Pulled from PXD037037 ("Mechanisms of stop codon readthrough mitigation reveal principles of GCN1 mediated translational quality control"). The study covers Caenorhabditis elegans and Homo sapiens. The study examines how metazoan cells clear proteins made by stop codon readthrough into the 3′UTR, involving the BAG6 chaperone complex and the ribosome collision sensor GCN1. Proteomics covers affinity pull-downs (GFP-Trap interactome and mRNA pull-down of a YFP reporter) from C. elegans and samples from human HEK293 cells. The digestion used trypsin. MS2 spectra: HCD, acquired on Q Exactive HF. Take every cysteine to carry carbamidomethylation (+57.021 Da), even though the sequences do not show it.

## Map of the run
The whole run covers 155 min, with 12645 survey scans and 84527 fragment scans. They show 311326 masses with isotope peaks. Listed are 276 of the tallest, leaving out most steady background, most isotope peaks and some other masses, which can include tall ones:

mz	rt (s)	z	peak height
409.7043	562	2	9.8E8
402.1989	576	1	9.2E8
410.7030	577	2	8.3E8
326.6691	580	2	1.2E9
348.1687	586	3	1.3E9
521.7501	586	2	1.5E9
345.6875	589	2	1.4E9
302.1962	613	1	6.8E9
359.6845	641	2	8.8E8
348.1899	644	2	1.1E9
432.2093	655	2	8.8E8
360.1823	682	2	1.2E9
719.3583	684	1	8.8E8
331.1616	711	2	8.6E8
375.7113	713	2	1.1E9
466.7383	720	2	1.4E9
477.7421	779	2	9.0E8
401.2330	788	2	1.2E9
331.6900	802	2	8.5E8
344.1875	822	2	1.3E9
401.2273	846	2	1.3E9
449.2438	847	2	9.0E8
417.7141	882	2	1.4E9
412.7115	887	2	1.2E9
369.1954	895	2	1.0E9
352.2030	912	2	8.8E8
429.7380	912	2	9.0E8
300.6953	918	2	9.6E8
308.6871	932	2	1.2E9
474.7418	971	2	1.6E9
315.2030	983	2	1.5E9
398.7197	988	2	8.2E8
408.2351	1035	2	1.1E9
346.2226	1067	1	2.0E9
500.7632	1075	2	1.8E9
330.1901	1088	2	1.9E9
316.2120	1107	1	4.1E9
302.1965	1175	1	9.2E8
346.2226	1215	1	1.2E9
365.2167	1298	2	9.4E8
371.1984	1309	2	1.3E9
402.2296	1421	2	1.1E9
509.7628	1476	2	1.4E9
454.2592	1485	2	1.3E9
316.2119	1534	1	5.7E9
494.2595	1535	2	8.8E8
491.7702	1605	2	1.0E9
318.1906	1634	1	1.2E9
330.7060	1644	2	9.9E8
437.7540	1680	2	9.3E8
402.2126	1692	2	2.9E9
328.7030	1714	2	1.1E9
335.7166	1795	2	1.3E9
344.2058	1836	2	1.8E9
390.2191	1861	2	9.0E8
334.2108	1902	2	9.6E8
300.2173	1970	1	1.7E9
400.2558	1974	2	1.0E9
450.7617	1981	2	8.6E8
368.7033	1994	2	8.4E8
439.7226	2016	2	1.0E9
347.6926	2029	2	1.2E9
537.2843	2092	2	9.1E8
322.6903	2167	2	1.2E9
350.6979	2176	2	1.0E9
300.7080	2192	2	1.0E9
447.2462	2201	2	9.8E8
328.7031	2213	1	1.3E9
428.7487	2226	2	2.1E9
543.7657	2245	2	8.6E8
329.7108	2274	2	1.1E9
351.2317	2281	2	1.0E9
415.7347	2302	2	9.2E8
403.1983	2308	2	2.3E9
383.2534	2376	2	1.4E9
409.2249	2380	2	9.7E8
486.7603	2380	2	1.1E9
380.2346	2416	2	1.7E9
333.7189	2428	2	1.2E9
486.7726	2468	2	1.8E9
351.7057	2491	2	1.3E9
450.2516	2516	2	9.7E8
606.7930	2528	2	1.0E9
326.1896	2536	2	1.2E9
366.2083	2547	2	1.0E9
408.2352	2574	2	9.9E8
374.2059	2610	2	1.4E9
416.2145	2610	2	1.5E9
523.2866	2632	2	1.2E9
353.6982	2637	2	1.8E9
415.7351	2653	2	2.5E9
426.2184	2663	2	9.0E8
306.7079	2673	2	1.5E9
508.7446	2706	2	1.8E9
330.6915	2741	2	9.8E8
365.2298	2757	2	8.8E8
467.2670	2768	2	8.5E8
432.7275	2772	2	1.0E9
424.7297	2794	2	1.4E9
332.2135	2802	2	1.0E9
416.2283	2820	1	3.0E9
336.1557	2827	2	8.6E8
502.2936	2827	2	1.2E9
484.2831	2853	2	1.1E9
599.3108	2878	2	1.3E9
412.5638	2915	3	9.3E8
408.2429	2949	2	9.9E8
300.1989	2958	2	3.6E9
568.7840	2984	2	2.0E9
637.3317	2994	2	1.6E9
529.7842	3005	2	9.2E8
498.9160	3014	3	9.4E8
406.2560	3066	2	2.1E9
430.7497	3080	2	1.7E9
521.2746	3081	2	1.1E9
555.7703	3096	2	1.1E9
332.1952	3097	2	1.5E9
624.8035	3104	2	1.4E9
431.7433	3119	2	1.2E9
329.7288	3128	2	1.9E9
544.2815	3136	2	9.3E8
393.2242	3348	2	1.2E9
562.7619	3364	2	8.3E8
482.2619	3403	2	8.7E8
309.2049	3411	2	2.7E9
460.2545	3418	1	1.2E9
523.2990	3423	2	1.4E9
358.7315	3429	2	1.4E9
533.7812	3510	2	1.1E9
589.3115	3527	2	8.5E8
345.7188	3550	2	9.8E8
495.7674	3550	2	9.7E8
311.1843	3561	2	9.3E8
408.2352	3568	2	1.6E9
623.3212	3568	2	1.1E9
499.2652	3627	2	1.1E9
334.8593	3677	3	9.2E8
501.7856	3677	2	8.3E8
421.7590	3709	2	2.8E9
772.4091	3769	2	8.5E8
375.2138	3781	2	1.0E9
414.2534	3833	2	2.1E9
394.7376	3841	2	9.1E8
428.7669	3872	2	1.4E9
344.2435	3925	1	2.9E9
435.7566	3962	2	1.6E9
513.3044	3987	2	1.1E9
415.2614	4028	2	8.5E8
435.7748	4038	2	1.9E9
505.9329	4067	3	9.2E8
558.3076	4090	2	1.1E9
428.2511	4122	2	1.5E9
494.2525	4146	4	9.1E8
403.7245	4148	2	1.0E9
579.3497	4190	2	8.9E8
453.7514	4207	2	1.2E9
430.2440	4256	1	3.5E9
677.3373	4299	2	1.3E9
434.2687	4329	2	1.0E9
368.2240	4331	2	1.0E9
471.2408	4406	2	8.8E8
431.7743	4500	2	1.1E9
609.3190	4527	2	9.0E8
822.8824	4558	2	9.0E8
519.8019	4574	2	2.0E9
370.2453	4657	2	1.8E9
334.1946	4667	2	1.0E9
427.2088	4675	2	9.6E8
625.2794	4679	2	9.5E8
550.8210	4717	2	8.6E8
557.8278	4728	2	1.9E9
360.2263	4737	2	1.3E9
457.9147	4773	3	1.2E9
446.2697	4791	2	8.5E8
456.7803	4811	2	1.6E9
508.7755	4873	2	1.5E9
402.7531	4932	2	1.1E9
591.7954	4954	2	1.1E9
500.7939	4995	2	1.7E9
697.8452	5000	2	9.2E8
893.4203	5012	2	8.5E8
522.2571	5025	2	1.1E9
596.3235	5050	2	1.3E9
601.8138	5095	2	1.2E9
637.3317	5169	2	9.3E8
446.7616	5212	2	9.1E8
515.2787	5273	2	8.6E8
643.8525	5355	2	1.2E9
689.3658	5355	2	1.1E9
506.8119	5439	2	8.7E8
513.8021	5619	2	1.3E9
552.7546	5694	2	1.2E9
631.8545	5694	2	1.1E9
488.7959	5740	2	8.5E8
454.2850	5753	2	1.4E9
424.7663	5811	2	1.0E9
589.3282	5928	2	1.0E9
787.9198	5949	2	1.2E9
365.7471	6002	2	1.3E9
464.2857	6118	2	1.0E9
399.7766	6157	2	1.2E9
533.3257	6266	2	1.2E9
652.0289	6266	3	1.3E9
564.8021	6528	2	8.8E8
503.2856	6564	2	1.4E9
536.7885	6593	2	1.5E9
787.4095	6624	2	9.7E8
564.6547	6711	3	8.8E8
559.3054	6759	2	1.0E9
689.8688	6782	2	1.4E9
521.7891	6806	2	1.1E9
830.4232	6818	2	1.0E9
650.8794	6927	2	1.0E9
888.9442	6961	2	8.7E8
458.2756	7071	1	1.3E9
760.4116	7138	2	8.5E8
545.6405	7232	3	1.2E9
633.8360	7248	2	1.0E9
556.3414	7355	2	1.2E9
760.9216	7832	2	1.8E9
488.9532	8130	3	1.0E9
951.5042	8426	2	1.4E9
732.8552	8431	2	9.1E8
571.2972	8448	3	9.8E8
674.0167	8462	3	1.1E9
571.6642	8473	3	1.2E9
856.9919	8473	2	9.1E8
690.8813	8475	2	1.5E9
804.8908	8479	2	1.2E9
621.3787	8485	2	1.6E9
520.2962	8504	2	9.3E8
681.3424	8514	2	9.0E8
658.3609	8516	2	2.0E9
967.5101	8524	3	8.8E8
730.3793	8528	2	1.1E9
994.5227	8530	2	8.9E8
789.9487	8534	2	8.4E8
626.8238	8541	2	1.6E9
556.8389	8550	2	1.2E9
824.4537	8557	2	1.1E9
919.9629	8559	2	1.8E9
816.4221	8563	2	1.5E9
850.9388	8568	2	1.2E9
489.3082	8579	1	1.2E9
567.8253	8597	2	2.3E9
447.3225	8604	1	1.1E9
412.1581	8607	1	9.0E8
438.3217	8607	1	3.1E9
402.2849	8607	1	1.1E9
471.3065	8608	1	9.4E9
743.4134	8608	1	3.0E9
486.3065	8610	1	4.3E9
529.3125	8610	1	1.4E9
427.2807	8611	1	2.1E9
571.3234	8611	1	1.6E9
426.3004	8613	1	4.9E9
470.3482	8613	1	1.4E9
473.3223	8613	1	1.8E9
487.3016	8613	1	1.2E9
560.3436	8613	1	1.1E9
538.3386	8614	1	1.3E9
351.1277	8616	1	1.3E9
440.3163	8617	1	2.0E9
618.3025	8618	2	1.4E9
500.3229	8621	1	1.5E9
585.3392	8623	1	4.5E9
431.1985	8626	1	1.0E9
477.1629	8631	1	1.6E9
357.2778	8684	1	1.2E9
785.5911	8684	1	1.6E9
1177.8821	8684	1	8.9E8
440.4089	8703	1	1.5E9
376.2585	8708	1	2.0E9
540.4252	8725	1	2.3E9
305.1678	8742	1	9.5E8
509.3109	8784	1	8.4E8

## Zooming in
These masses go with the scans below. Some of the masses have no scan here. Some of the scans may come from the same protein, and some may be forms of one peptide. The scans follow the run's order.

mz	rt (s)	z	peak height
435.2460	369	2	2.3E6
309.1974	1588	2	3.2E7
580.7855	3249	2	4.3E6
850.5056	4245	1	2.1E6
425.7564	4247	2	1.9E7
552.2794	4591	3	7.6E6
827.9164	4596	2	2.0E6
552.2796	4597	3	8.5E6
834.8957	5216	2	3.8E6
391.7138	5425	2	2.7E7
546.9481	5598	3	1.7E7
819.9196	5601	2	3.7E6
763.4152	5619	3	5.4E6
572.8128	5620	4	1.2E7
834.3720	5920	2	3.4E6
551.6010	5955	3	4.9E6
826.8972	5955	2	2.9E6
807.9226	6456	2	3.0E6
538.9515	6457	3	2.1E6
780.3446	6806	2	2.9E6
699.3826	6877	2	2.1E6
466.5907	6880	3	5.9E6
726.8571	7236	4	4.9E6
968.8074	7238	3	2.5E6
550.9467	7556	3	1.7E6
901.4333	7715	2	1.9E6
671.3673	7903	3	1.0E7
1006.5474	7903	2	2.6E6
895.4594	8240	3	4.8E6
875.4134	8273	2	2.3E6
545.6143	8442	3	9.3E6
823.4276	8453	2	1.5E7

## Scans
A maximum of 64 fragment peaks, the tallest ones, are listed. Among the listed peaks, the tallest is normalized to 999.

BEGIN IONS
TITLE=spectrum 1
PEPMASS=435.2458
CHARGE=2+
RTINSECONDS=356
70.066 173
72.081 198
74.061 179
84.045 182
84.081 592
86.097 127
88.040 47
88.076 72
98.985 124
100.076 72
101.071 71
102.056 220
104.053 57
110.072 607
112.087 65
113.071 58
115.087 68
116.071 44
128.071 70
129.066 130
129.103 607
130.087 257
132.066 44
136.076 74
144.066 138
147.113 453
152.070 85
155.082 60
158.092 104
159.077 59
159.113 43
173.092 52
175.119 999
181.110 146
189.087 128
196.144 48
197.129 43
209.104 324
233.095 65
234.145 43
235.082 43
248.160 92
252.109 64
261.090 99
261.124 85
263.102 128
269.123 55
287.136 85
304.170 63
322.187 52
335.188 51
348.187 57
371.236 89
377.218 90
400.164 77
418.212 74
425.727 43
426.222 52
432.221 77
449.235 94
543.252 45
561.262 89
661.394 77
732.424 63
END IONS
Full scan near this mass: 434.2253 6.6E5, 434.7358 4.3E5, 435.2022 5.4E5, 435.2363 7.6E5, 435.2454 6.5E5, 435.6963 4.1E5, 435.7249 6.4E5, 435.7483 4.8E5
Best match: HAIVTGGSK (near certain)
Source protein: 3-dehydrosphinganine reductase (CELE_Y37E11AM.3, U4PBL3)
Marked peaks: 72.081 is V immonium, 74.061 is T immonium, 84.081 is K-NH3 immonium, 86.097 is L/I immonium, 110.072 is H immonium, 129.103 is y1-H2O+, 130.087 is y1-NH3+, 147.113 is y1+, 181.110 is a2+, 209.104 is b2+, 234.145 is y2+, 322.187 is b3+, 348.187 is y4+, 449.235 is y5+, 661.394 is y7+, 732.424 is y8+

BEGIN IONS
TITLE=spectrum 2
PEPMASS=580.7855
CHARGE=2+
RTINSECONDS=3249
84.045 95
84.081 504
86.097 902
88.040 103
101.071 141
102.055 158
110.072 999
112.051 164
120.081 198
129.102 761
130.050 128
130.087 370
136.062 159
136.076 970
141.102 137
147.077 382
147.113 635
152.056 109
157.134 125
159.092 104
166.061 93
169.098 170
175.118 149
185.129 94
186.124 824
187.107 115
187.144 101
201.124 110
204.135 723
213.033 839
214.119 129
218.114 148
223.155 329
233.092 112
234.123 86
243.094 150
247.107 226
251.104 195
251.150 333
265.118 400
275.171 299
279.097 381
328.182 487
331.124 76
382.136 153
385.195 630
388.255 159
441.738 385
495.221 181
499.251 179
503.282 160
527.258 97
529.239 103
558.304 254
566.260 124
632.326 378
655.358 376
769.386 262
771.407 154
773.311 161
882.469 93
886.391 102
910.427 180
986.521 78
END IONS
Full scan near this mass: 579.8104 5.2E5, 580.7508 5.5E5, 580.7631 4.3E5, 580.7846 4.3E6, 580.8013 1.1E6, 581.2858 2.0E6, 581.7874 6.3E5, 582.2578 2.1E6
Best match: YDLHEDLAGK (near certain)
Source protein: Retinol dehydrogenase 13 (dhs-24, Q9U1Y6)
Marked peaks: 84.045 is E-H2O immonium, 84.081 is K-NH3 immonium, 86.097 is L/I immonium, 88.040 is D immonium, 102.055 is E immonium, 110.072 is H immonium, 129.102 is y1-H2O+, 130.087 is y1-NH3+, 136.076 is Y immonium, 147.113 is y1+, 157.134 is LA-CO internal, 185.129 is LA internal, 186.124 is y2-H2O+, 187.107 is y2-NH3+, 204.135 is y2+, 223.155 is LH-CO internal, 251.104 is a2+, 251.150 is LH internal, 275.171 is y3+, 279.097 is b2+, 382.136 is HED internal, 385.195 is y7++, 388.255 is y4+, 441.738 is y8++, 495.221 is DLHE internal, 499.251 is y9++, 503.282 is y5+, 529.239 is b4+, 632.326 is y6+, 769.386 is y7+, 773.311 is b6+, 882.469 is y8+, 886.391 is b7+

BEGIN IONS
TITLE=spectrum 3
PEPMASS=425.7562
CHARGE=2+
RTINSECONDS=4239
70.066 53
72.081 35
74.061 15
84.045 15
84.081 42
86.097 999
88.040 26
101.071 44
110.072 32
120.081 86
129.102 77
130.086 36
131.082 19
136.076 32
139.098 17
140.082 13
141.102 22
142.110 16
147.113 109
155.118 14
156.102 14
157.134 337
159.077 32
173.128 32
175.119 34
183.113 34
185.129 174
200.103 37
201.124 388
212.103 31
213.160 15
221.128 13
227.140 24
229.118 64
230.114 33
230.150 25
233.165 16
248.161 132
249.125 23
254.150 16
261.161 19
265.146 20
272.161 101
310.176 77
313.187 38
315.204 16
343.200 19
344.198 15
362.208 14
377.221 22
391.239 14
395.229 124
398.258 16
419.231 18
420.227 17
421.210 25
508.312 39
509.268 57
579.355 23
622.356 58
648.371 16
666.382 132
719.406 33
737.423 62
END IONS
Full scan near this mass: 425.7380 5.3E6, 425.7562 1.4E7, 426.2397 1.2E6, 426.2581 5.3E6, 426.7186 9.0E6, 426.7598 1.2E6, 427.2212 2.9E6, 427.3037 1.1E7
Best match: LASALFTK (near certain)
Source protein: Retinol dehydrogenase 13 (dhs-24, Q9U1Y6)
Marked peaks: 74.061 is T immonium, 84.081 is K-NH3 immonium, 86.097 is L/I immonium, 120.081 is F immonium, 129.102 is y1-H2O+, 130.086 is y1-NH3+, 131.082 is AS-CO internal, 147.113 is y1+, 157.134 is a2+, 159.077 is AS internal, 185.129 is b2+, 212.103 is ASA-H2O internal, 221.128 is FT-CO internal, 230.114 is ASA internal, 230.150 is y2-H2O+, 233.165 is LF-CO internal, 248.161 is y2+, 249.125 is FT internal, 254.150 is b3-H2O+, 261.161 is LF internal, 272.161 is b3+, 315.204 is a4+, 343.200 is b4+, 344.198 is LFT-H2O internal, 362.208 is LFT internal, 377.221 is y3-H2O+, 395.229 is y3+, 419.231 is SALF internal, 508.312 is y4+, 579.355 is y5+, 648.371 is y6-H2O+, 666.382 is y6+, 719.406 is y7-H2O+, 737.423 is y7+

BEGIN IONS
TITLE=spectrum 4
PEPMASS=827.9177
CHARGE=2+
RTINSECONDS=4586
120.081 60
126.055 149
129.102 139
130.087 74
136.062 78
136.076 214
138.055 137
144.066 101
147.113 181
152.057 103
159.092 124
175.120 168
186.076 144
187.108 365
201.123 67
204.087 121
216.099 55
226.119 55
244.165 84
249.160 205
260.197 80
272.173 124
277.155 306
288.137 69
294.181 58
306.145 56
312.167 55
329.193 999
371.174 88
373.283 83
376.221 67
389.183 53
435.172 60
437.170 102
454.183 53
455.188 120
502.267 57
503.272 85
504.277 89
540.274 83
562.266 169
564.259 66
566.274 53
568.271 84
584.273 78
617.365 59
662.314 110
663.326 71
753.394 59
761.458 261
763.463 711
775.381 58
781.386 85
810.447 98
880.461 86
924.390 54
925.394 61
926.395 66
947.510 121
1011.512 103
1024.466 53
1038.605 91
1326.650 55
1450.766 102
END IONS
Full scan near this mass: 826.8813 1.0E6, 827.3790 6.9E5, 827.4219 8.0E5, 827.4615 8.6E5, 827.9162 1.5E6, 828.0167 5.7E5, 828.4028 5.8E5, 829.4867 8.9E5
Best match: LSDTNIHVLM(+15.99)ADPGR (very likely)
Source protein: Retinol dehydrogenase 13 (dhs-24, Q9U1Y6)
Marked peaks: 175.120 is y1+, 201.123 is b2+, 312.167 is y3-NH3+, 329.193 is y3+, 562.266 is b10-NH3++, 753.394 is a7+, 775.381 is y7+, 781.386 is b7+, 810.447 is y8-CH4SO+, 880.461 is b8+, 947.510 is y9-CH4SO+, 1011.512 is y9+, 1326.650 is b12+

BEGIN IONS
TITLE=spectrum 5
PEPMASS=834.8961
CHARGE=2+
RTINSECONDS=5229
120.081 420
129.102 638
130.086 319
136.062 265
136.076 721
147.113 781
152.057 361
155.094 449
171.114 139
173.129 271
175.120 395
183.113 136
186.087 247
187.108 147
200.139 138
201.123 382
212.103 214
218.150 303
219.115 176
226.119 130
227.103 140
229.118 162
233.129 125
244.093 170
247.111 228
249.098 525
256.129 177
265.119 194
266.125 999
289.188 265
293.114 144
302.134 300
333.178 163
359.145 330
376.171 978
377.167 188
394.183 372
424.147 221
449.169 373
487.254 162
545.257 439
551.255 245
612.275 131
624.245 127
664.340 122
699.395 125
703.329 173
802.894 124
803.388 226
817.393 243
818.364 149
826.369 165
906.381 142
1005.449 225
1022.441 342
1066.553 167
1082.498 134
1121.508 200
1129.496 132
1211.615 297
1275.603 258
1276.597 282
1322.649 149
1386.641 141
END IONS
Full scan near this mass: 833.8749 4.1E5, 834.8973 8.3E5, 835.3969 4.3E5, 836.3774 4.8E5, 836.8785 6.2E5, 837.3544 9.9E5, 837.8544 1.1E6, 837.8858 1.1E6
Best match: HQQPWNDVIM(+15.99)DAAK (near certain)
Source protein: Retinol dehydrogenase 13 (dhs-24, Q9U1Y6)
Marked peaks: 129.102 is y1-H2O+, 130.086 is y1-NH3+, 147.113 is y1+, 200.139 is y2-H2O+, 201.123 is y2-NH3+, 218.150 is y2+, 249.098 is b2-NH3+, 266.125 is b2+, 289.188 is y3+, 376.171 is b3-H2O+, 394.183 is b3+, 487.254 is y5-CH4SO+, 551.255 is y5+, 612.275 is PWNDV internal, 664.340 is y6+, 802.894 is precursor-CH4SO++, 803.388 is precursor-CH4SO++ iso1, 826.369 is precursor-NH3++, 906.381 is b7+, 1005.449 is b8+, 1275.603 is y11+, 1276.597 is y11+ iso1, 1386.641 is y12-NH3+

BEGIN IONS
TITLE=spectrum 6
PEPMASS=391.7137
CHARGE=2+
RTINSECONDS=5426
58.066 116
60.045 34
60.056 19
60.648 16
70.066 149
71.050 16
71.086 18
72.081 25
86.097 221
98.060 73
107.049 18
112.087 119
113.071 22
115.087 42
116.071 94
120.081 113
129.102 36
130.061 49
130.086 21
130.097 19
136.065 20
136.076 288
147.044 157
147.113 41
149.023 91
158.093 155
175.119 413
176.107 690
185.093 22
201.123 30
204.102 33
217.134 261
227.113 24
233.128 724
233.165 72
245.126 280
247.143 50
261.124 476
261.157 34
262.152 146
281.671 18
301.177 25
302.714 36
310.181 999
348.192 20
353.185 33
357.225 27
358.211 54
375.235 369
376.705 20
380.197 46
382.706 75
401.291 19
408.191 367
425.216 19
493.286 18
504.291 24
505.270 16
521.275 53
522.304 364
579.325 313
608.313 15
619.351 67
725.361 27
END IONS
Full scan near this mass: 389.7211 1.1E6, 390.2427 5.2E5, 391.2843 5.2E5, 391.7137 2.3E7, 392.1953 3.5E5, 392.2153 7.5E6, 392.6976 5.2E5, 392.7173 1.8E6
Best match: not identified

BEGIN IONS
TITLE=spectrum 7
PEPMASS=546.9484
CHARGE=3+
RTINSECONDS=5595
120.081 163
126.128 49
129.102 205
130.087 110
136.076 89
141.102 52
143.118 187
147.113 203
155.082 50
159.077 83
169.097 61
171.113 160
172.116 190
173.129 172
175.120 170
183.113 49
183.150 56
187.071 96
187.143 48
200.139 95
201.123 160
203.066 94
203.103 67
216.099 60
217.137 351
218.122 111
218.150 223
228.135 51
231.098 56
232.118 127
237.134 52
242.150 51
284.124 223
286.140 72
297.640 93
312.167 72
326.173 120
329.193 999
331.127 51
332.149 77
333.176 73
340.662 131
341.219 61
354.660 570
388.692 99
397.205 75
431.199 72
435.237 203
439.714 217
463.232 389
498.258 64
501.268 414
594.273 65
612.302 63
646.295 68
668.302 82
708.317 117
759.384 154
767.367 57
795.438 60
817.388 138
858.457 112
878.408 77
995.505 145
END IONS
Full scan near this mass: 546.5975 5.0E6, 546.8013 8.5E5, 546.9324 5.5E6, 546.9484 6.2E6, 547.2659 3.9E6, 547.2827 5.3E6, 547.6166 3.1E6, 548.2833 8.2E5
Compared with scan 4, the neutral mass is about 16.00 Da lighter. Recurring here: scan 4's b2+, y1+ and y3+. Shifted by that mass: that scan's y7+ to 759.384, y9+ to 995.505.
Best match: LSDTNIHVLMADPGR (near certain)
Source protein: Retinol dehydrogenase 13 (dhs-24, Q9U1Y6)
Marked peaks: 173.129 is a2+, 175.120 is y1+, 183.113 is b2-H2O+, 201.123 is b2+, 284.124 is ADP internal, 312.167 is y3-NH3+, 329.193 is y3+, 331.127 is DTN internal, 431.199 is LMAD internal, 498.258 is y9++, 646.295 is y6+, 759.384 is y7+, 858.457 is y8+, 995.505 is y9+

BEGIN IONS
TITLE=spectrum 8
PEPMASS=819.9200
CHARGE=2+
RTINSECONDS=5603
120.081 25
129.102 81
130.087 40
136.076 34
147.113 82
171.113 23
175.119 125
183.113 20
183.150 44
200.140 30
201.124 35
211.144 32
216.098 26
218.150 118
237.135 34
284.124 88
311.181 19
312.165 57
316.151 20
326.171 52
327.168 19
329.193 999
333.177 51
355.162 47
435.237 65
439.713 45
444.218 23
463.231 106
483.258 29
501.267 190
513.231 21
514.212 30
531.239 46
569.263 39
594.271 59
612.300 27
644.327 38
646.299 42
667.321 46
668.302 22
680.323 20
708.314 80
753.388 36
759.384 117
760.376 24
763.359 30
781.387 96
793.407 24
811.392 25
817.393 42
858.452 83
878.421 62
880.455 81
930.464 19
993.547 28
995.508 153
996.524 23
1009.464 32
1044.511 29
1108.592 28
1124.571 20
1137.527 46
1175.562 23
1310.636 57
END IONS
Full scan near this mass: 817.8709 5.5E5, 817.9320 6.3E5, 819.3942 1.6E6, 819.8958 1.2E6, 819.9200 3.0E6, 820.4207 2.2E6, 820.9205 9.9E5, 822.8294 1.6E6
The same neutral mass as scan 7, in a different charge state and at about the same time. Recurring here: that scan's b2+, y1+, y3+, y6+, y7+, y8+ and y9+.
Best match: LSDTNIHVLMADPGR (near certain)
Source protein: Retinol dehydrogenase 13 (dhs-24, Q9U1Y6)
Marked peaks: 175.119 is y1+, 183.113 is b2-H2O+, 201.124 is b2+, 216.098 is TN internal, 237.135 is HV internal, 284.124 is ADP internal, 311.181 is y3-H2O+, 312.165 is y3-NH3+, 316.151 is b3+, 329.193 is y3+, 444.218 is y4+, 513.231 is b5-H2O+, 514.212 is b5-NH3+, 531.239 is b5+, 644.327 is b6+, 646.299 is y6+, 753.388 is a7+, 759.384 is y7+, 781.387 is b7+, 858.452 is y8+, 880.455 is b8+, 993.547 is b9+, 995.508 is y9+, 1108.592 is y10+, 1124.571 is b10+, 1310.636 is b12+

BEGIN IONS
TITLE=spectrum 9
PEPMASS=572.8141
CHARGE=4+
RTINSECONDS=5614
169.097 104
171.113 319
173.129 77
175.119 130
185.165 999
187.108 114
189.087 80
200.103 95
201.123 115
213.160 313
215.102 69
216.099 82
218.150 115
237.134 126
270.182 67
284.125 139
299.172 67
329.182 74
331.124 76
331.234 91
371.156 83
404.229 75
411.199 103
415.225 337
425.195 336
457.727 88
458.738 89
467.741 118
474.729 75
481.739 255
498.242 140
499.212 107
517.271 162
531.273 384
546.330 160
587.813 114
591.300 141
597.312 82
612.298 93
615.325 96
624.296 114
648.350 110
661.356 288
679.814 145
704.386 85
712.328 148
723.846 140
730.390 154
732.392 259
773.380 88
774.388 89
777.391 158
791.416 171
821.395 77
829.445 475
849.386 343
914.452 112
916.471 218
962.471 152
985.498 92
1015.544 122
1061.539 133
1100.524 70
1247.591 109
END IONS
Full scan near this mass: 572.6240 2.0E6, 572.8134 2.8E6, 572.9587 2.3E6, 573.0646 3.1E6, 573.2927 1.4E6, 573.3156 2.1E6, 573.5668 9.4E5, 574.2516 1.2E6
Best match: LVSTDTAHVHIVVSPADSQLAK (near certain)
Source protein: Isoleucine--tRNA ligase, cytoplasmic (iars-1, Q21926)
Marked peaks: 169.097 is PA internal, 185.165 is a2+, 187.108 is VS internal, 189.087 is ST internal, 201.123 is y2-NH3+, 213.160 is b2+, 216.099 is SQ internal, 218.150 is y2+, 237.134 is HV internal, 284.125 is PAD internal, 329.182 is SQL internal, 331.124 is DSQ internal, 331.234 is y3+, 371.156 is SPAD internal, 415.225 is y8++, 458.738 is y9++, 499.212 is PADSQ internal, 531.273 is b10++, 546.330 is y5+, 587.813 is b11++, 612.298 is PADSQL internal, 661.356 is y6+, 730.390 is b14++, 732.392 is y7+, 829.445 is y8+, 916.471 is y9+, 1015.544 is y10+, 1061.539 is b10+
Probably co-isolated: AVVAQFDAHEMITQR (3+, m/z 572.62): 171.113 is b2+, 175.119 is y1+, 270.182 is b3+, 648.350 is y5+, 777.391 is y6+, 914.452 is y7+, 1100.524 is y9+, 1247.591 is y10+

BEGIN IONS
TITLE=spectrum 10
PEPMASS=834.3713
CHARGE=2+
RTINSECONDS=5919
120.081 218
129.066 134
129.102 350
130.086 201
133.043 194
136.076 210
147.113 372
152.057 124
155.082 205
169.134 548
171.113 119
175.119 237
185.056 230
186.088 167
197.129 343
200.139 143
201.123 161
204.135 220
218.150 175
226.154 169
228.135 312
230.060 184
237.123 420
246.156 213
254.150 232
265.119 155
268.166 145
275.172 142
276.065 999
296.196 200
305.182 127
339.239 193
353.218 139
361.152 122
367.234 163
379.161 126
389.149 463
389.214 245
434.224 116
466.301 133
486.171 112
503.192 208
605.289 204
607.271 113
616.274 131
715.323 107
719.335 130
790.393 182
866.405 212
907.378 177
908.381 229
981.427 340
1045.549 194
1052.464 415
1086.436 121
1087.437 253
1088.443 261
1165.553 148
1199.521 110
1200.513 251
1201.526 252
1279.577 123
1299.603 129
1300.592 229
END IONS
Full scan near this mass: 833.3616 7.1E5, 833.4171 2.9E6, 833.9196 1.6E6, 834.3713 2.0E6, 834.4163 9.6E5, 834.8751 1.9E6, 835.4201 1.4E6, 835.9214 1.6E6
Best match: CDLNLADFNSENAGK (near certain)
Source protein: Retinol dehydrogenase 13 (dhs-24, Q9U1Y6)
Marked peaks: 120.081 is F immonium, 129.102 is y1-H2O+, 130.086 is y1-NH3+, 133.043 is a1+, 147.113 is y1+, 204.135 is y2+, 275.172 is y3+, 276.065 is b2+, 361.152 is a3+, 389.149 is b3+, 389.214 is y4+, 486.171 is b4-NH3+, 503.192 is b4+, 605.289 is y6+, 616.274 is b5+, 719.335 is y7+, 866.405 is y8+, 981.427 is y9+, 1052.464 is y10+, 1165.553 is y11+

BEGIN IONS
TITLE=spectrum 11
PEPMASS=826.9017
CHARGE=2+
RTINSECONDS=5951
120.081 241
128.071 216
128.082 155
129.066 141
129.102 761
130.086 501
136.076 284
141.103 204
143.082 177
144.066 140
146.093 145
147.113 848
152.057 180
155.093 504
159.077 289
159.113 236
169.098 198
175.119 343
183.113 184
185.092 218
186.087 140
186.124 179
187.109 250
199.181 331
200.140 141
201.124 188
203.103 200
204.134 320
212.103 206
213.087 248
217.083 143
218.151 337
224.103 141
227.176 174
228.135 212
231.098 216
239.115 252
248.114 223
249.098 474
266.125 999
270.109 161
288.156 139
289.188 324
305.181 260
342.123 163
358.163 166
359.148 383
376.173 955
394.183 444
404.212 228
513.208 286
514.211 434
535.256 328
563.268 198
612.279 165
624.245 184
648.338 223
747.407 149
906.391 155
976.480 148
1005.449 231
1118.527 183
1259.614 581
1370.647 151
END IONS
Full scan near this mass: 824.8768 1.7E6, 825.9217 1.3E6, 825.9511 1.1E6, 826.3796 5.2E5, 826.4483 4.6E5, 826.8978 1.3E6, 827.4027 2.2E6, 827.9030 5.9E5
Relative to scan 5, the neutral mass is about 15.99 Da lighter. Recurring here: scan 5's b2+, b3+, b7+, b8+, y1+, y2+ and y3+. Moved by the same mass: scan 5's y5+ to 535.256, y6+ to 648.338, y11+ to 1259.614.
Best match: HQQPWNDVIMDAAK (near certain)
Source protein: Retinol dehydrogenase 13 (dhs-24, Q9U1Y6)
Marked peaks: 129.102 is y1-H2O+, 130.086 is y1-NH3+, 143.082 is AA internal, 147.113 is y1+, 200.140 is y2-H2O+, 201.124 is y2-NH3+, 218.151 is y2+, 248.114 is b2-H2O+, 249.098 is b2-NH3+, 266.125 is b2+, 289.188 is y3+, 376.173 is b3-H2O+, 394.183 is b3+, 404.212 is y4+, 513.208 is PWND internal, 535.256 is y5+, 612.279 is PWNDV internal, 648.338 is y6+, 747.407 is y7+, 906.391 is b7+, 976.480 is y9+, 1005.449 is b8+, 1118.527 is b9+, 1259.614 is y11+, 1370.647 is y12-NH3+

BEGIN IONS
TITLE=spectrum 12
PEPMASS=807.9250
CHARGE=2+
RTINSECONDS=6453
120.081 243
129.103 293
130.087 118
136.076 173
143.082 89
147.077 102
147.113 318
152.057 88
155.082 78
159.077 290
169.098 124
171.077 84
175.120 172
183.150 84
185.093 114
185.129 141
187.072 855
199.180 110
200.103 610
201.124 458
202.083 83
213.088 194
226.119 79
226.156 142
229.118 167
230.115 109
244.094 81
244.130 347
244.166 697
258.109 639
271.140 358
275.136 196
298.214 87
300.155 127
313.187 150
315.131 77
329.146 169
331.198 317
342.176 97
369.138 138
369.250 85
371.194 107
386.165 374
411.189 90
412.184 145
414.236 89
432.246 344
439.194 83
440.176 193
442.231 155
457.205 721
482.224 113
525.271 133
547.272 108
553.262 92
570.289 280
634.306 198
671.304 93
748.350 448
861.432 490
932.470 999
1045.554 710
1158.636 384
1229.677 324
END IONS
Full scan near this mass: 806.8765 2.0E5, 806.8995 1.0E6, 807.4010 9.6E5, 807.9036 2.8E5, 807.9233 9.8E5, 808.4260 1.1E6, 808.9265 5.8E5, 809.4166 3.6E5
Best match: DAAQALIAINSDTSPK (near certain)
Source protein: COP9 signalosome complex subunit 4 (csn-4, Q9N359)
Marked peaks: 129.103 is y1-H2O+, 130.087 is y1-NH3+, 143.082 is AA internal, 147.113 is y1+, 159.077 is a2+, 185.093 is SP internal, 185.129 is AL internal, 187.072 is b2+, 200.103 is AQ internal, 202.083 is NS internal, 226.156 is y2-H2O+, 230.115 is a3+, 244.166 is y2+, 258.109 is b3+, 271.140 is AAQ internal, 298.214 is ALI internal, 313.187 is y3-H2O+, 331.198 is y3+, 342.176 is AAQA internal, 369.138 is b4-NH3+, 369.250 is ALIA internal, 386.165 is b4+, 414.236 is y4-H2O+, 432.246 is y4+, 439.194 is b5-H2O+, 440.176 is b5-NH3+, 457.205 is b5+, 547.272 is y5+, 553.262 is b6-NH3+, 570.289 is b6+, 634.306 is y6+, 748.350 is y7+, 861.432 is y8+, 932.470 is y9+, 1045.554 is y10+, 1158.636 is y11+, 1229.677 is y12+

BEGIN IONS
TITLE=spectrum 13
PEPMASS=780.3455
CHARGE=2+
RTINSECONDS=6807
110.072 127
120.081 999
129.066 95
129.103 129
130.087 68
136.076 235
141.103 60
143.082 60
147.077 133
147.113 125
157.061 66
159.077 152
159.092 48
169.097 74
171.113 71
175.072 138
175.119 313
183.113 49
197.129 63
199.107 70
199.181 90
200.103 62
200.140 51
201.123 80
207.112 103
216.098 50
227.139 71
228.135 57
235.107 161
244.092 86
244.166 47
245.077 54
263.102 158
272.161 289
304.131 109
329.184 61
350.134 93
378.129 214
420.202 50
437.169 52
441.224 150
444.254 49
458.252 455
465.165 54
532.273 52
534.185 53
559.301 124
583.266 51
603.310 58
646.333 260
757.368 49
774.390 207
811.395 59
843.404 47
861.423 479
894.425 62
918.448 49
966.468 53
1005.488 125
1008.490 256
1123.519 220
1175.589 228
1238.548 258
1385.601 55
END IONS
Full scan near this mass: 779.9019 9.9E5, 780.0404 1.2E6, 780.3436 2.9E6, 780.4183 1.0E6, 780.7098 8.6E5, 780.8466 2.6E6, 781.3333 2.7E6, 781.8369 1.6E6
Best match: SSFDDFSQSTPWR (near certain)
Source protein: Cytokinesis defective protein 7 (cyk-7, P34325)
Marked peaks: 120.081 is F immonium, 147.077 is a2+, 157.061 is b2-H2O+, 159.092 is W immonium, 171.113 is TP-CO internal, 175.072 is b2+, 175.119 is y1+, 199.107 is TP internal, 207.112 is SF-CO internal, 216.098 is SQ internal, 235.107 is SF internal, 263.102 is FD internal, 304.131 is b3-H2O+, 350.134 is SFD internal, 378.129 is FDD internal, 437.169 is b4+, 441.224 is y3-NH3+, 458.252 is y3+, 465.165 is SFDD internal, 534.185 is b5-H2O+, 559.301 is y4+, 646.333 is y5+, 757.368 is y6-NH3+, 774.390 is y6+, 861.423 is y7+, 1008.490 is y8+, 1123.519 is y9+, 1238.548 is y10+

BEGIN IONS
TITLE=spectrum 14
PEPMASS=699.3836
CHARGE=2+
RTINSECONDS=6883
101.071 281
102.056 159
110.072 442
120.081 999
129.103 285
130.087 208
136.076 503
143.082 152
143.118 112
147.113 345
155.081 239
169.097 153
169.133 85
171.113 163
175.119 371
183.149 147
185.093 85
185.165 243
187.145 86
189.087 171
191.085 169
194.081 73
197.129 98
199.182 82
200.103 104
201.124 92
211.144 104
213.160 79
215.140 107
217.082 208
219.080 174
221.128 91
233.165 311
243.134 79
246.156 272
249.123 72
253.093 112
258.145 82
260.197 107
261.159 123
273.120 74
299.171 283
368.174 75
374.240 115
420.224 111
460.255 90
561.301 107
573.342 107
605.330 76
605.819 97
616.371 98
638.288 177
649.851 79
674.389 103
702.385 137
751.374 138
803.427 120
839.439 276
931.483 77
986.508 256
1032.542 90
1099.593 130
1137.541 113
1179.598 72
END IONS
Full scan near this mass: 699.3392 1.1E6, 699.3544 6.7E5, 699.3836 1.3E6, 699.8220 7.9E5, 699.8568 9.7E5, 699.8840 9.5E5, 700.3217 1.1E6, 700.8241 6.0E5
Best match: VAQLFHELGIDR (near certain)
Source protein: Mitochondrial sorting homolog (mspn-1, P54815)
Marked peaks: 101.071 is Q immonium, 102.056 is E immonium, 110.072 is H immonium, 120.081 is F immonium, 143.118 is a2+, 171.113 is b2+, 175.119 is y1+, 273.120 is y2-NH3+, 299.171 is b3+, 420.224 is y7++, 460.255 is y4+, 573.342 is y5+, 605.330 is y10-H2O++, 605.819 is y10-NH3++, 649.851 is y11++, 702.385 is y6+, 839.439 is y7+, 986.508 is y8+, 1099.593 is y9+
Probably co-isolated: SMFTQEISLDAR (2+, m/z 699.34): 219.080 is b2+, 246.156 is y2+, 561.301 is y5+, 674.389 is y6+, 803.427 is y7+, 931.483 is y8+, 1032.542 is y9+, 1179.598 is y10+

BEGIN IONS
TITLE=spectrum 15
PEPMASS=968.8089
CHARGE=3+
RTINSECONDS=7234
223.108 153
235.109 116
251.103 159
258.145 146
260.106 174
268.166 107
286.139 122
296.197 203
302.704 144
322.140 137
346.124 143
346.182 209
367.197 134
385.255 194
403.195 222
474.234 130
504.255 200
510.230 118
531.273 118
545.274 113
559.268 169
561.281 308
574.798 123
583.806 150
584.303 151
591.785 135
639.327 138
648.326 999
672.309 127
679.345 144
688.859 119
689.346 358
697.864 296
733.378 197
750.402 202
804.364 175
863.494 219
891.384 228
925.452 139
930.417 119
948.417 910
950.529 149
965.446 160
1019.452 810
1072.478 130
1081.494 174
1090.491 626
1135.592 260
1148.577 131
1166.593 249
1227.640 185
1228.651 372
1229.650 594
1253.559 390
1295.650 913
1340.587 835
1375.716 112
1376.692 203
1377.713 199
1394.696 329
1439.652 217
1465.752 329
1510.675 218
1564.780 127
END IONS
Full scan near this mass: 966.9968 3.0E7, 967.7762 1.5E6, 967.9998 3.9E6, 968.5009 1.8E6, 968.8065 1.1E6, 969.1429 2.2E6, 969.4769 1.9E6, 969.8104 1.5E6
Best match: LTVLGHELSSEEVAVSYAAGSDQGHGYK (near certain)
Source protein: Isoleucine--tRNA ligase, cytoplasmic (iars-1, Q21926)
Marked peaks: 223.108 is SY-CO internal, 235.109 is YA internal, 251.103 is SY internal, 258.145 is AVS internal, 296.197 is b3-H2O+, 322.140 is SYA internal, 346.124 is SEE internal, 367.197 is y3+, 504.255 is y4+, 510.230 is y10++, 561.281 is y5+, 574.798 is b11-H2O++, 583.806 is b11++, 584.303 is b11++ iso1, 639.327 is b12-H2O++, 648.326 is b12++, 672.309 is y6-NH3+, 688.859 is b13-H2O++, 697.864 is b13++, 733.378 is b14++, 804.364 is y7+, 863.494 is b8+, 891.384 is y8+, 948.417 is y9+, 950.529 is b9+, 1019.452 is y10+, 1072.478 is y11-H2O+, 1090.491 is y11+, 1166.593 is b11+, 1253.559 is y12+, 1295.650 is b12+, 1340.587 is y13+, 1376.692 is b13-H2O+, 1439.652 is y14+, 1465.752 is b14+, 1510.675 is y15+

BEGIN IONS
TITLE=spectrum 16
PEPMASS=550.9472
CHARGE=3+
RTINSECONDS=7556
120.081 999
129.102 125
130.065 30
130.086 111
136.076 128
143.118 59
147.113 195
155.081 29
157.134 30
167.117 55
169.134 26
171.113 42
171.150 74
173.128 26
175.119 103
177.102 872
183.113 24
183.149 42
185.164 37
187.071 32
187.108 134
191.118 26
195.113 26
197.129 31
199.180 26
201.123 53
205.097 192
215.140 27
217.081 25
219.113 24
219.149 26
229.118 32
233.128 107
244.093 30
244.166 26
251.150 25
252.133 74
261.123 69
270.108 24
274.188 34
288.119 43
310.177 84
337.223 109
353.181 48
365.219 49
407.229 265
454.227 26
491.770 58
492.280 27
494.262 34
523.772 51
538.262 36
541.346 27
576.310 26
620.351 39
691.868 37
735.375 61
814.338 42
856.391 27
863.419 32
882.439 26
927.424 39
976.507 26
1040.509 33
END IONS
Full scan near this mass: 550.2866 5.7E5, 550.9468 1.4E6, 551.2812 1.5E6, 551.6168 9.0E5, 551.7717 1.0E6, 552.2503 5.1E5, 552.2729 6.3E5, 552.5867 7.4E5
Best match: GFADTLHM(+15.99)ELLPYK (very likely)
Source protein: 3-dehydrosphinganine reductase (CELE_Y37E11AM.3, U4PBL3)
Marked peaks: 120.081 is F immonium, 129.102 is y1-H2O+, 130.086 is y1-NH3+, 136.076 is Y immonium, 147.113 is y1+, 177.102 is a2+, 187.071 is AD internal, 191.118 is FA-CO internal, 197.129 is TL-H2O internal, 205.097 is b2+, 215.140 is TL internal, 217.081 is DT internal, 219.113 is FA internal, 233.128 is PY-CO internal, 251.150 is LH internal, 261.123 is PY internal, 270.108 is ADT-H2O internal, 288.119 is ADT internal, 310.177 is y2+, 407.229 is y3+, 491.770 is y8-CH4SO++, 523.772 is y8++

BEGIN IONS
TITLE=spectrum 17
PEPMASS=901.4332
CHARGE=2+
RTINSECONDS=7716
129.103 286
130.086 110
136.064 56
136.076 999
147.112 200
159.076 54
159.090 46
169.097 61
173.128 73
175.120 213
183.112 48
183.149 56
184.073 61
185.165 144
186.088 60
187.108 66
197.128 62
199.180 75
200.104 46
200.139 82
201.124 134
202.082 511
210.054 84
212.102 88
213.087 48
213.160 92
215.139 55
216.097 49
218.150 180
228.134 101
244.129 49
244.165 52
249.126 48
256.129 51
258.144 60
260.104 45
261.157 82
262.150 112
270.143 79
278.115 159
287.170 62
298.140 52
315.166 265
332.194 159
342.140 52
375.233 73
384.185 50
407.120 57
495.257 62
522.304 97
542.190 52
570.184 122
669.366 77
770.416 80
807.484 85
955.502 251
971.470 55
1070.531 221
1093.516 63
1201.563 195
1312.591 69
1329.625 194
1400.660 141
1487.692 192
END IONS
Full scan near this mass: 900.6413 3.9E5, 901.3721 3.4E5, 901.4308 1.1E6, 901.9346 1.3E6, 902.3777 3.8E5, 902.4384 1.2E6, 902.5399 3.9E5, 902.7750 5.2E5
Best match: SNLSAQMDGQTFFLSR (near certain)
Source protein: Retinol dehydrogenase 13 (dhs-24, Q9U1Y6)
Marked peaks: 175.120 is y1+, 184.073 is b2-H2O+, 202.082 is b2+, 262.150 is y2+, 287.170 is a3+, 298.140 is b3-NH3+, 315.166 is b3+, 375.233 is y3+, 384.185 is b4-H2O+, 495.257 is FFLS internal, 522.304 is y4+, 669.366 is y5+, 770.416 is y6+, 955.502 is y8+, 1070.531 is y9+, 1201.563 is y10+, 1312.591 is y11-NH3+, 1329.625 is y11+, 1400.660 is y12+, 1487.692 is y13+

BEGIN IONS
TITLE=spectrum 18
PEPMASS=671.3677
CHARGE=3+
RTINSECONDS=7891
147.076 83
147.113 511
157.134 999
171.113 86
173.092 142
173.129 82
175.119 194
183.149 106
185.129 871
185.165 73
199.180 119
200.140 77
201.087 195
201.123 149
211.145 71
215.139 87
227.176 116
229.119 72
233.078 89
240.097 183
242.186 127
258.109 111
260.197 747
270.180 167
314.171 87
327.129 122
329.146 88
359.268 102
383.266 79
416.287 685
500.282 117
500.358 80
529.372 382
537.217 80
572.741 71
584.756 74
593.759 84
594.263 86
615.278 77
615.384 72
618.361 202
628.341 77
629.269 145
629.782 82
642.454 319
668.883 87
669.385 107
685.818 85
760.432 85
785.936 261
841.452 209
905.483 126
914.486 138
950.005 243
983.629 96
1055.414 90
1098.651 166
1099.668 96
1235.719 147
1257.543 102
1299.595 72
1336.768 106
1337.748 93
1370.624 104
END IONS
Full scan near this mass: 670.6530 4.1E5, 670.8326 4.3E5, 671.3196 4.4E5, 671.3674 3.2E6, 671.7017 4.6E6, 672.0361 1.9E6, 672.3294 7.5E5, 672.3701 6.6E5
Best match: IAEQSFTHDNNLLIGVIK (near certain)
Source protein: TransThyretin-Related family domain (CELE_D1086.17, A4UVL1)
Marked peaks: 147.113 is y1+, 157.134 is a2+, 171.113 is IG internal, 173.092 is AE-CO internal, 185.129 is b2+, 199.180 is LL-CO internal, 201.087 is AE internal, 227.176 is LL internal, 240.097 is EQ-H2O internal, 242.186 is y2-H2O+, 258.109 is EQ internal, 260.197 is y2+, 270.180 is IGV internal, 314.171 is b3+, 329.146 is AEQ internal, 359.268 is y3+, 383.266 is LIGV internal, 416.287 is y4+, 529.372 is y5+, 618.361 is y11++, 629.269 is b11++, 642.454 is y6+, 668.883 is y12++, 669.385 is y12++ iso1, 685.818 is b12++, 785.936 is y14++, 841.452 is y15-NH3++, 905.483 is y16-H2O++, 914.486 is y16++, 950.005 is y17++, 983.629 is y9+, 1098.651 is y10+, 1235.719 is y11+, 1257.543 is b11+, 1336.768 is y12+, 1370.624 is b12+

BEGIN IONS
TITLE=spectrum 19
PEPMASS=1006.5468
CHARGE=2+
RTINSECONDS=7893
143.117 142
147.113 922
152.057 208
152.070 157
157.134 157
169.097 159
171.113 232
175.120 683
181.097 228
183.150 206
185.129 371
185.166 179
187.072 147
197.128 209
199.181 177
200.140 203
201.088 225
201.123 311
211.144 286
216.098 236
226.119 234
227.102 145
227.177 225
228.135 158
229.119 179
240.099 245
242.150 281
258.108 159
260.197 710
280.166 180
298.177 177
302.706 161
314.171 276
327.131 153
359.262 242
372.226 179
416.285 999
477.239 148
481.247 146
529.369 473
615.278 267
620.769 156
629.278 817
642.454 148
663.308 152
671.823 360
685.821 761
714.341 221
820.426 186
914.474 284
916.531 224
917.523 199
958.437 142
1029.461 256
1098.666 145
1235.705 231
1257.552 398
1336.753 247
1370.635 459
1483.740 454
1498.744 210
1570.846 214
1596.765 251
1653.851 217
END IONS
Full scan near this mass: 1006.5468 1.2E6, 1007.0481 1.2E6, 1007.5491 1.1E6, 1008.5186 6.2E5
The same neutral mass as scan 18, in a different charge state and at about the same time. The peaks in common include scan 18's y3+, y4+, y5+, y6+, y10+, y11+, y12+ and y16++.
Best match: IAEQSFTHDNNLLIGVIK (near certain)
Source protein: TransThyretin-Related family domain (CELE_D1086.17, A4UVL1)
Marked peaks: 143.117 is IG-CO internal, 147.113 is y1+, 157.134 is a2+, 171.113 is IG internal, 185.129 is b2+, 199.181 is LL-CO internal, 200.140 is NL-CO internal, 201.088 is AE internal, 216.098 is QS internal, 227.177 is LL internal, 228.135 is NL internal, 240.099 is EQ-H2O internal, 258.108 is EQ internal, 260.197 is y2+, 314.171 is b3+, 359.262 is y3+, 416.285 is y4+, 529.369 is y5+, 620.769 is b11-NH3++, 629.278 is b11++, 642.454 is y6+, 685.821 is b12++, 914.474 is y16++, 1029.461 is b9+, 1098.666 is y10+, 1235.705 is y11+, 1257.552 is b11+, 1336.753 is y12+, 1370.635 is b12+, 1483.740 is b13+, 1570.846 is y14+, 1653.851 is b15+

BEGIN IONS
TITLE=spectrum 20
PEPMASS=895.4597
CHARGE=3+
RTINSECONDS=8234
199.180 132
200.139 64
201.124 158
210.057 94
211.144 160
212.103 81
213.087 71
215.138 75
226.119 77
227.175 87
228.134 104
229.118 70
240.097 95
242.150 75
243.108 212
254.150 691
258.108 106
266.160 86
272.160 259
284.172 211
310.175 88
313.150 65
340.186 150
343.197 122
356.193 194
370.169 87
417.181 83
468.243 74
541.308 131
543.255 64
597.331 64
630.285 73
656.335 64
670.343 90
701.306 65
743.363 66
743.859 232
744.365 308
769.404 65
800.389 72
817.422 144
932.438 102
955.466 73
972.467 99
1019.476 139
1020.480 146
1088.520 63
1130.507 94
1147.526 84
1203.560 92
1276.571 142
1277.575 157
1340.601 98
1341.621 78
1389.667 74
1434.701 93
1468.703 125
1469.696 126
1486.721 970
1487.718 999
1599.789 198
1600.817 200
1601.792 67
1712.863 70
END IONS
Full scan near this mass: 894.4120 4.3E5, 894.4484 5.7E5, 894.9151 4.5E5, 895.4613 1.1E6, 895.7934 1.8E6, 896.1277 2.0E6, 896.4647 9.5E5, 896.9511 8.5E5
Best match: ATVASGGSVNQLLPLEQSDFESAVHK (near certain)
Source protein: Mitochondrial sorting homolog (mspn-1, P54815)
Marked peaks: 199.180 is LL-CO internal, 201.124 is TV internal, 211.144 is LP internal, 227.175 is LL internal, 240.097 is EQ-H2O internal, 242.150 is QL internal, 243.108 is NQ internal, 254.150 is b3-H2O+, 258.108 is EQ internal, 266.160 is y2-H2O+, 272.160 is b3+, 284.172 is y2+, 340.186 is PLE internal, 343.197 is b4+, 356.193 is NQL internal, 468.243 is PLEQ internal, 541.308 is y5+, 630.285 is y11-NH3++, 670.343 is y6+, 743.859 is y13++, 744.365 is y13++ iso1, 800.389 is y14++, 817.422 is y7+, 932.438 is y8+, 955.466 is b11-NH3+, 972.467 is b11+, 1019.476 is y9+, 1020.480 is y9+ iso1, 1130.507 is y10-NH3+, 1147.526 is y10+, 1276.571 is y11+, 1277.575 is y11+ iso1, 1389.667 is y12+, 1468.703 is y13-H2O+, 1469.696 is y13-NH3+, 1486.721 is y13+, 1487.718 is y13+ iso1, 1599.789 is y14+, 1712.863 is y15+

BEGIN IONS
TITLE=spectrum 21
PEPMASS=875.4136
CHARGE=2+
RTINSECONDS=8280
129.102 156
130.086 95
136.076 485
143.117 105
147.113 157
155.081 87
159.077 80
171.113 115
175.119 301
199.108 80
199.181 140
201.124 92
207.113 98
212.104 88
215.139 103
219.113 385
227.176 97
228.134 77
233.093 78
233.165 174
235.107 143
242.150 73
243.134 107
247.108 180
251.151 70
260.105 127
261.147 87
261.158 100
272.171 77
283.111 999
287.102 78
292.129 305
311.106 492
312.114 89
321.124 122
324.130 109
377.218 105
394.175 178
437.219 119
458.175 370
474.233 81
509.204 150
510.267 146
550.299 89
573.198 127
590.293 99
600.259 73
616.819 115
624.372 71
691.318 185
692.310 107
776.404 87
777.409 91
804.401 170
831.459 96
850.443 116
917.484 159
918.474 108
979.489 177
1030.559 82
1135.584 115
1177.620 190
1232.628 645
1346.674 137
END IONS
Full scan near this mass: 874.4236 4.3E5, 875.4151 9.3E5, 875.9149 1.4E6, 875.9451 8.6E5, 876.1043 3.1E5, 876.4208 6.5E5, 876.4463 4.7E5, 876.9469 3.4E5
Best match: M(+15.99)YFDPNGVGEHIILE (very likely)
Source protein: TransThyretin-Related family domain (CELE_D1086.17, A4UVL1)
Marked peaks: 136.076 is Y immonium, 243.134 is y2-H2O+, 247.108 is b2-CH4SO+, 261.147 is y2+, 283.111 is a2+, 311.106 is b2+, 324.130 is GEH internal, 394.175 is b3-CH4SO+, 458.175 is b3+, 509.204 is b4-CH4SO+, 573.198 is b4+, 624.372 is y5+, 1177.620 is y11+
Probably co-isolated: YAGLNPGVEFISNVDR (2+, m/z 875.94): 175.119 is y1+, 235.107 is b2+, 292.129 is b3+, 590.293 is y5+, 850.443 is y7+, 979.489 is y8+, 1232.628 is y11+, 1346.674 is y12+

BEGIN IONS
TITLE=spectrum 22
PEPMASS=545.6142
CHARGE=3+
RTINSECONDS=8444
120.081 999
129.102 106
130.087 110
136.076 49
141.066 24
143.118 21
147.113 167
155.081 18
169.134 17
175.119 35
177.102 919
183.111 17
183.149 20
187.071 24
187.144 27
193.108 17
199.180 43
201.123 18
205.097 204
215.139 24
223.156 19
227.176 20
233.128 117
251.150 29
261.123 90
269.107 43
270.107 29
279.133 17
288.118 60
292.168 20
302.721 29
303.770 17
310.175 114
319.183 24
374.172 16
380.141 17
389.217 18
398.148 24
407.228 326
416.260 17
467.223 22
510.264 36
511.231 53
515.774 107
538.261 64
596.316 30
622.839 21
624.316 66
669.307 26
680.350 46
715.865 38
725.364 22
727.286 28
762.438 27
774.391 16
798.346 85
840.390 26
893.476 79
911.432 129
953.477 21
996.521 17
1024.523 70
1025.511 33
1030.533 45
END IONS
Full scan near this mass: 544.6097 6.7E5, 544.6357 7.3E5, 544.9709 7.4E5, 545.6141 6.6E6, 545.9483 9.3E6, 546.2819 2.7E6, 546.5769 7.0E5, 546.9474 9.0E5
Relative to scan 16, this peptide measures about 16.00 Da lighter. Recurring here: that scan's b2+, y1+, y2+ and y3+. Moved by the same mass, divided by the ion's charge: scan 16's y8++ to 515.774.
Best match: GFADTLHMELLPYK (near certain)
Source protein: 3-dehydrosphinganine reductase (CELE_Y37E11AM.3, U4PBL3)
Marked peaks: 120.081 is F immonium, 129.102 is y1-H2O+, 130.087 is y1-NH3+, 136.076 is Y immonium, 147.113 is y1+, 177.102 is a2+, 187.071 is AD internal, 187.144 is TL-CO internal, 199.180 is LL-CO internal, 205.097 is b2+, 215.139 is TL internal, 223.156 is LH-CO internal, 227.176 is LL internal, 233.128 is PY-CO internal, 251.150 is LH internal, 261.123 is PY internal, 269.107 is HM internal, 270.107 is ADT-H2O internal, 288.118 is ADT internal, 292.168 is y2-H2O+, 310.175 is y2+, 374.172 is MEL internal, 389.217 is y3-H2O+, 398.148 is HME internal, 407.228 is y3+, 467.223 is DTLH internal, 511.231 is LHME internal, 515.774 is y8++, 622.839 is y10++, 680.350 is y11++, 715.865 is y12++, 762.438 is y6+, 893.476 is y7+, 1030.533 is y8+

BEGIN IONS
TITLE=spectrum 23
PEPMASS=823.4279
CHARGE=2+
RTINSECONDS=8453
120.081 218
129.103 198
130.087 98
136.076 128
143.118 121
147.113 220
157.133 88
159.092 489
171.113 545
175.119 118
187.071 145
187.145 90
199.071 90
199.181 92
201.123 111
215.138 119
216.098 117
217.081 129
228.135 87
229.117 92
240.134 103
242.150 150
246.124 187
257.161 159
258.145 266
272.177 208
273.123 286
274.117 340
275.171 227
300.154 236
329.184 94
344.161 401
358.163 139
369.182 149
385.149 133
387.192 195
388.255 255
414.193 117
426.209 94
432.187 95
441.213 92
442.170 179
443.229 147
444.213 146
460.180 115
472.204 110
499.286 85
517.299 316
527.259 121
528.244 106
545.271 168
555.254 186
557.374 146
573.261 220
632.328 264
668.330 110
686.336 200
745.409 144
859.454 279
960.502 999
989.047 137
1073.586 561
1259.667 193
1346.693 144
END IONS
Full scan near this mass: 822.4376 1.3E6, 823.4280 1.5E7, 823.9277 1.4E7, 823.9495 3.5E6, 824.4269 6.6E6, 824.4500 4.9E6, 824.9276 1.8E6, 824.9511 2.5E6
Best match: IGESWITNLDELQK (near certain)
Source protein: Alpha-1,4 glucan phosphorylase (pygl-1, Q9N5U1)
Marked peaks: 129.103 is y1-H2O+, 130.087 is y1-NH3+, 143.118 is a2+, 147.113 is y1+, 159.092 is W immonium, 171.113 is b2+, 187.071 is GE internal, 187.145 is IT-CO internal, 199.071 is ES-H2O internal, 201.123 is LD-CO internal, 215.138 is IT internal, 216.098 is TN internal, 217.081 is ES internal, 228.135 is NL internal, 229.117 is LD internal, 242.150 is LQ internal, 246.124 is SW-CO internal, 257.161 is y2-H2O+, 258.145 is y2-NH3+, 274.117 is SW internal, 275.171 is y2+, 300.154 is b3+, 329.184 is ITN internal, 358.163 is LDE internal, 369.182 is b4-H2O+, 387.192 is b4+, 388.255 is y3+, 444.213 is TNLD internal, 460.180 is GESW internal, 472.204 is NLDE internal, 499.286 is y4-H2O+, 517.299 is y4+, 545.271 is a5+, 555.254 is b5-H2O+, 573.261 is b5+, 632.328 is y5+, 745.409 is y6+, 859.454 is y7+, 960.502 is y8+, 1073.586 is y9+, 1259.667 is y10+, 1346.693 is y11+

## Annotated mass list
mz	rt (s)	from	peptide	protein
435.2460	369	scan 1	HAIVTGGSK	3-dehydrosphinganine reductase (U4PBL3)
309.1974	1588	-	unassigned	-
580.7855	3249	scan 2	YDLHEDLAGK	dhs-24
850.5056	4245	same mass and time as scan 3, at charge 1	LASALFTK	dhs-24
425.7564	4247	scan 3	LASALFTK	dhs-24
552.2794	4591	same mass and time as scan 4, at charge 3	LSDTNIHVLM(+15.99)ADPGR	dhs-24
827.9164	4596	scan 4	LSDTNIHVLM(+15.99)ADPGR	dhs-24
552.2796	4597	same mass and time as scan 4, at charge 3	LSDTNIHVLM(+15.99)ADPGR	dhs-24
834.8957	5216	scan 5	HQQPWNDVIM(+15.99)DAAK	dhs-24
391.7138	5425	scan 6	unassigned	-
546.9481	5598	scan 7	LSDTNIHVLMADPGR	dhs-24
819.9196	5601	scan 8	LSDTNIHVLMADPGR	dhs-24
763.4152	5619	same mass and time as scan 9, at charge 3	LVSTDTAHVHIVVSPADSQLAK	iars-1
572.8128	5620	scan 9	LVSTDTAHVHIVVSPADSQLAK	iars-1
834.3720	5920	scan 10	CDLNLADFNSENAGK	dhs-24
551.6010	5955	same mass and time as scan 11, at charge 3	HQQPWNDVIMDAAK	dhs-24
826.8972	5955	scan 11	HQQPWNDVIMDAAK	dhs-24
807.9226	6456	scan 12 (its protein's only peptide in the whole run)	DAAQALIAINSDTSPK	csn-4 (rests on one peptide)
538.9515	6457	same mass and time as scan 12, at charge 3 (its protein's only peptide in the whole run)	DAAQALIAINSDTSPK	csn-4 (rests on one peptide)
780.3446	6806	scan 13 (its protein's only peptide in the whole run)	SSFDDFSQSTPWR	cyk-7 (rests on one peptide)
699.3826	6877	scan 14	VAQLFHELGIDR	mspn-1
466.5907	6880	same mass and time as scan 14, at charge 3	VAQLFHELGIDR	mspn-1
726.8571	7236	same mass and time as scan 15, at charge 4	LTVLGHELSSEEVAVSYAAGSDQGHGYK	iars-1
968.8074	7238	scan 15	LTVLGHELSSEEVAVSYAAGSDQGHGYK	iars-1
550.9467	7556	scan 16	GFADTLHM(+15.99)ELLPYK	3-dehydrosphinganine reductase (U4PBL3)
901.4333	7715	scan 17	SNLSAQMDGQTFFLSR	dhs-24
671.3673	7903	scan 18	IAEQSFTHDNNLLIGVIK	TransThyretin-Related family domain (A4UVL1)
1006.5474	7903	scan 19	IAEQSFTHDNNLLIGVIK	TransThyretin-Related family domain (A4UVL1)
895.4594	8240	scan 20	ATVASGGSVNQLLPLEQSDFESAVHK	mspn-1
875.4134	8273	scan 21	M(+15.99)YFDPNGVGEHIILE	TransThyretin-Related family domain (A4UVL1)
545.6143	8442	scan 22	GFADTLHMELLPYK	3-dehydrosphinganine reductase (U4PBL3)
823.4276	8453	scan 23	IGESWITNLDELQK	pygl-1

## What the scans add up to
- Scans 1, 16 and 22: 2 peptides of 3-dehydrosphinganine reductase (CELE_Y37E11AM.3, U4PBL3). These scans cover residues 40-48 and 203-216 of its 347 residues.
- Scans 2, 3, 4, 5, 7, 8, 10, 11 and 17: 6 peptides of Retinol dehydrogenase 13 (dhs-24, Q9U1Y6). These scans cover residues 40-49, 195-209, 222-229, 235-249, 252-267 and 311-324 of its 384 residues.
- Scans 9 and 15: 2 peptides of Isoleucine--tRNA ligase, cytoplasmic (iars-1, Q21926). These scans cover residues 927-954 and 995-1016 of its 1141 residues.
- Scans 14 and 20: 2 peptides of Mitochondrial sorting homolog (mspn-1, P54815). These scans cover residues 46-57 and 303-328 of its 342 residues.
- Scans 18, 19 and 21: 2 peptides of TransThyretin-Related family domain (CELE_D1086.17, A4UVL1). These scans cover residues 150-167 and 212-226 of its 226 residues.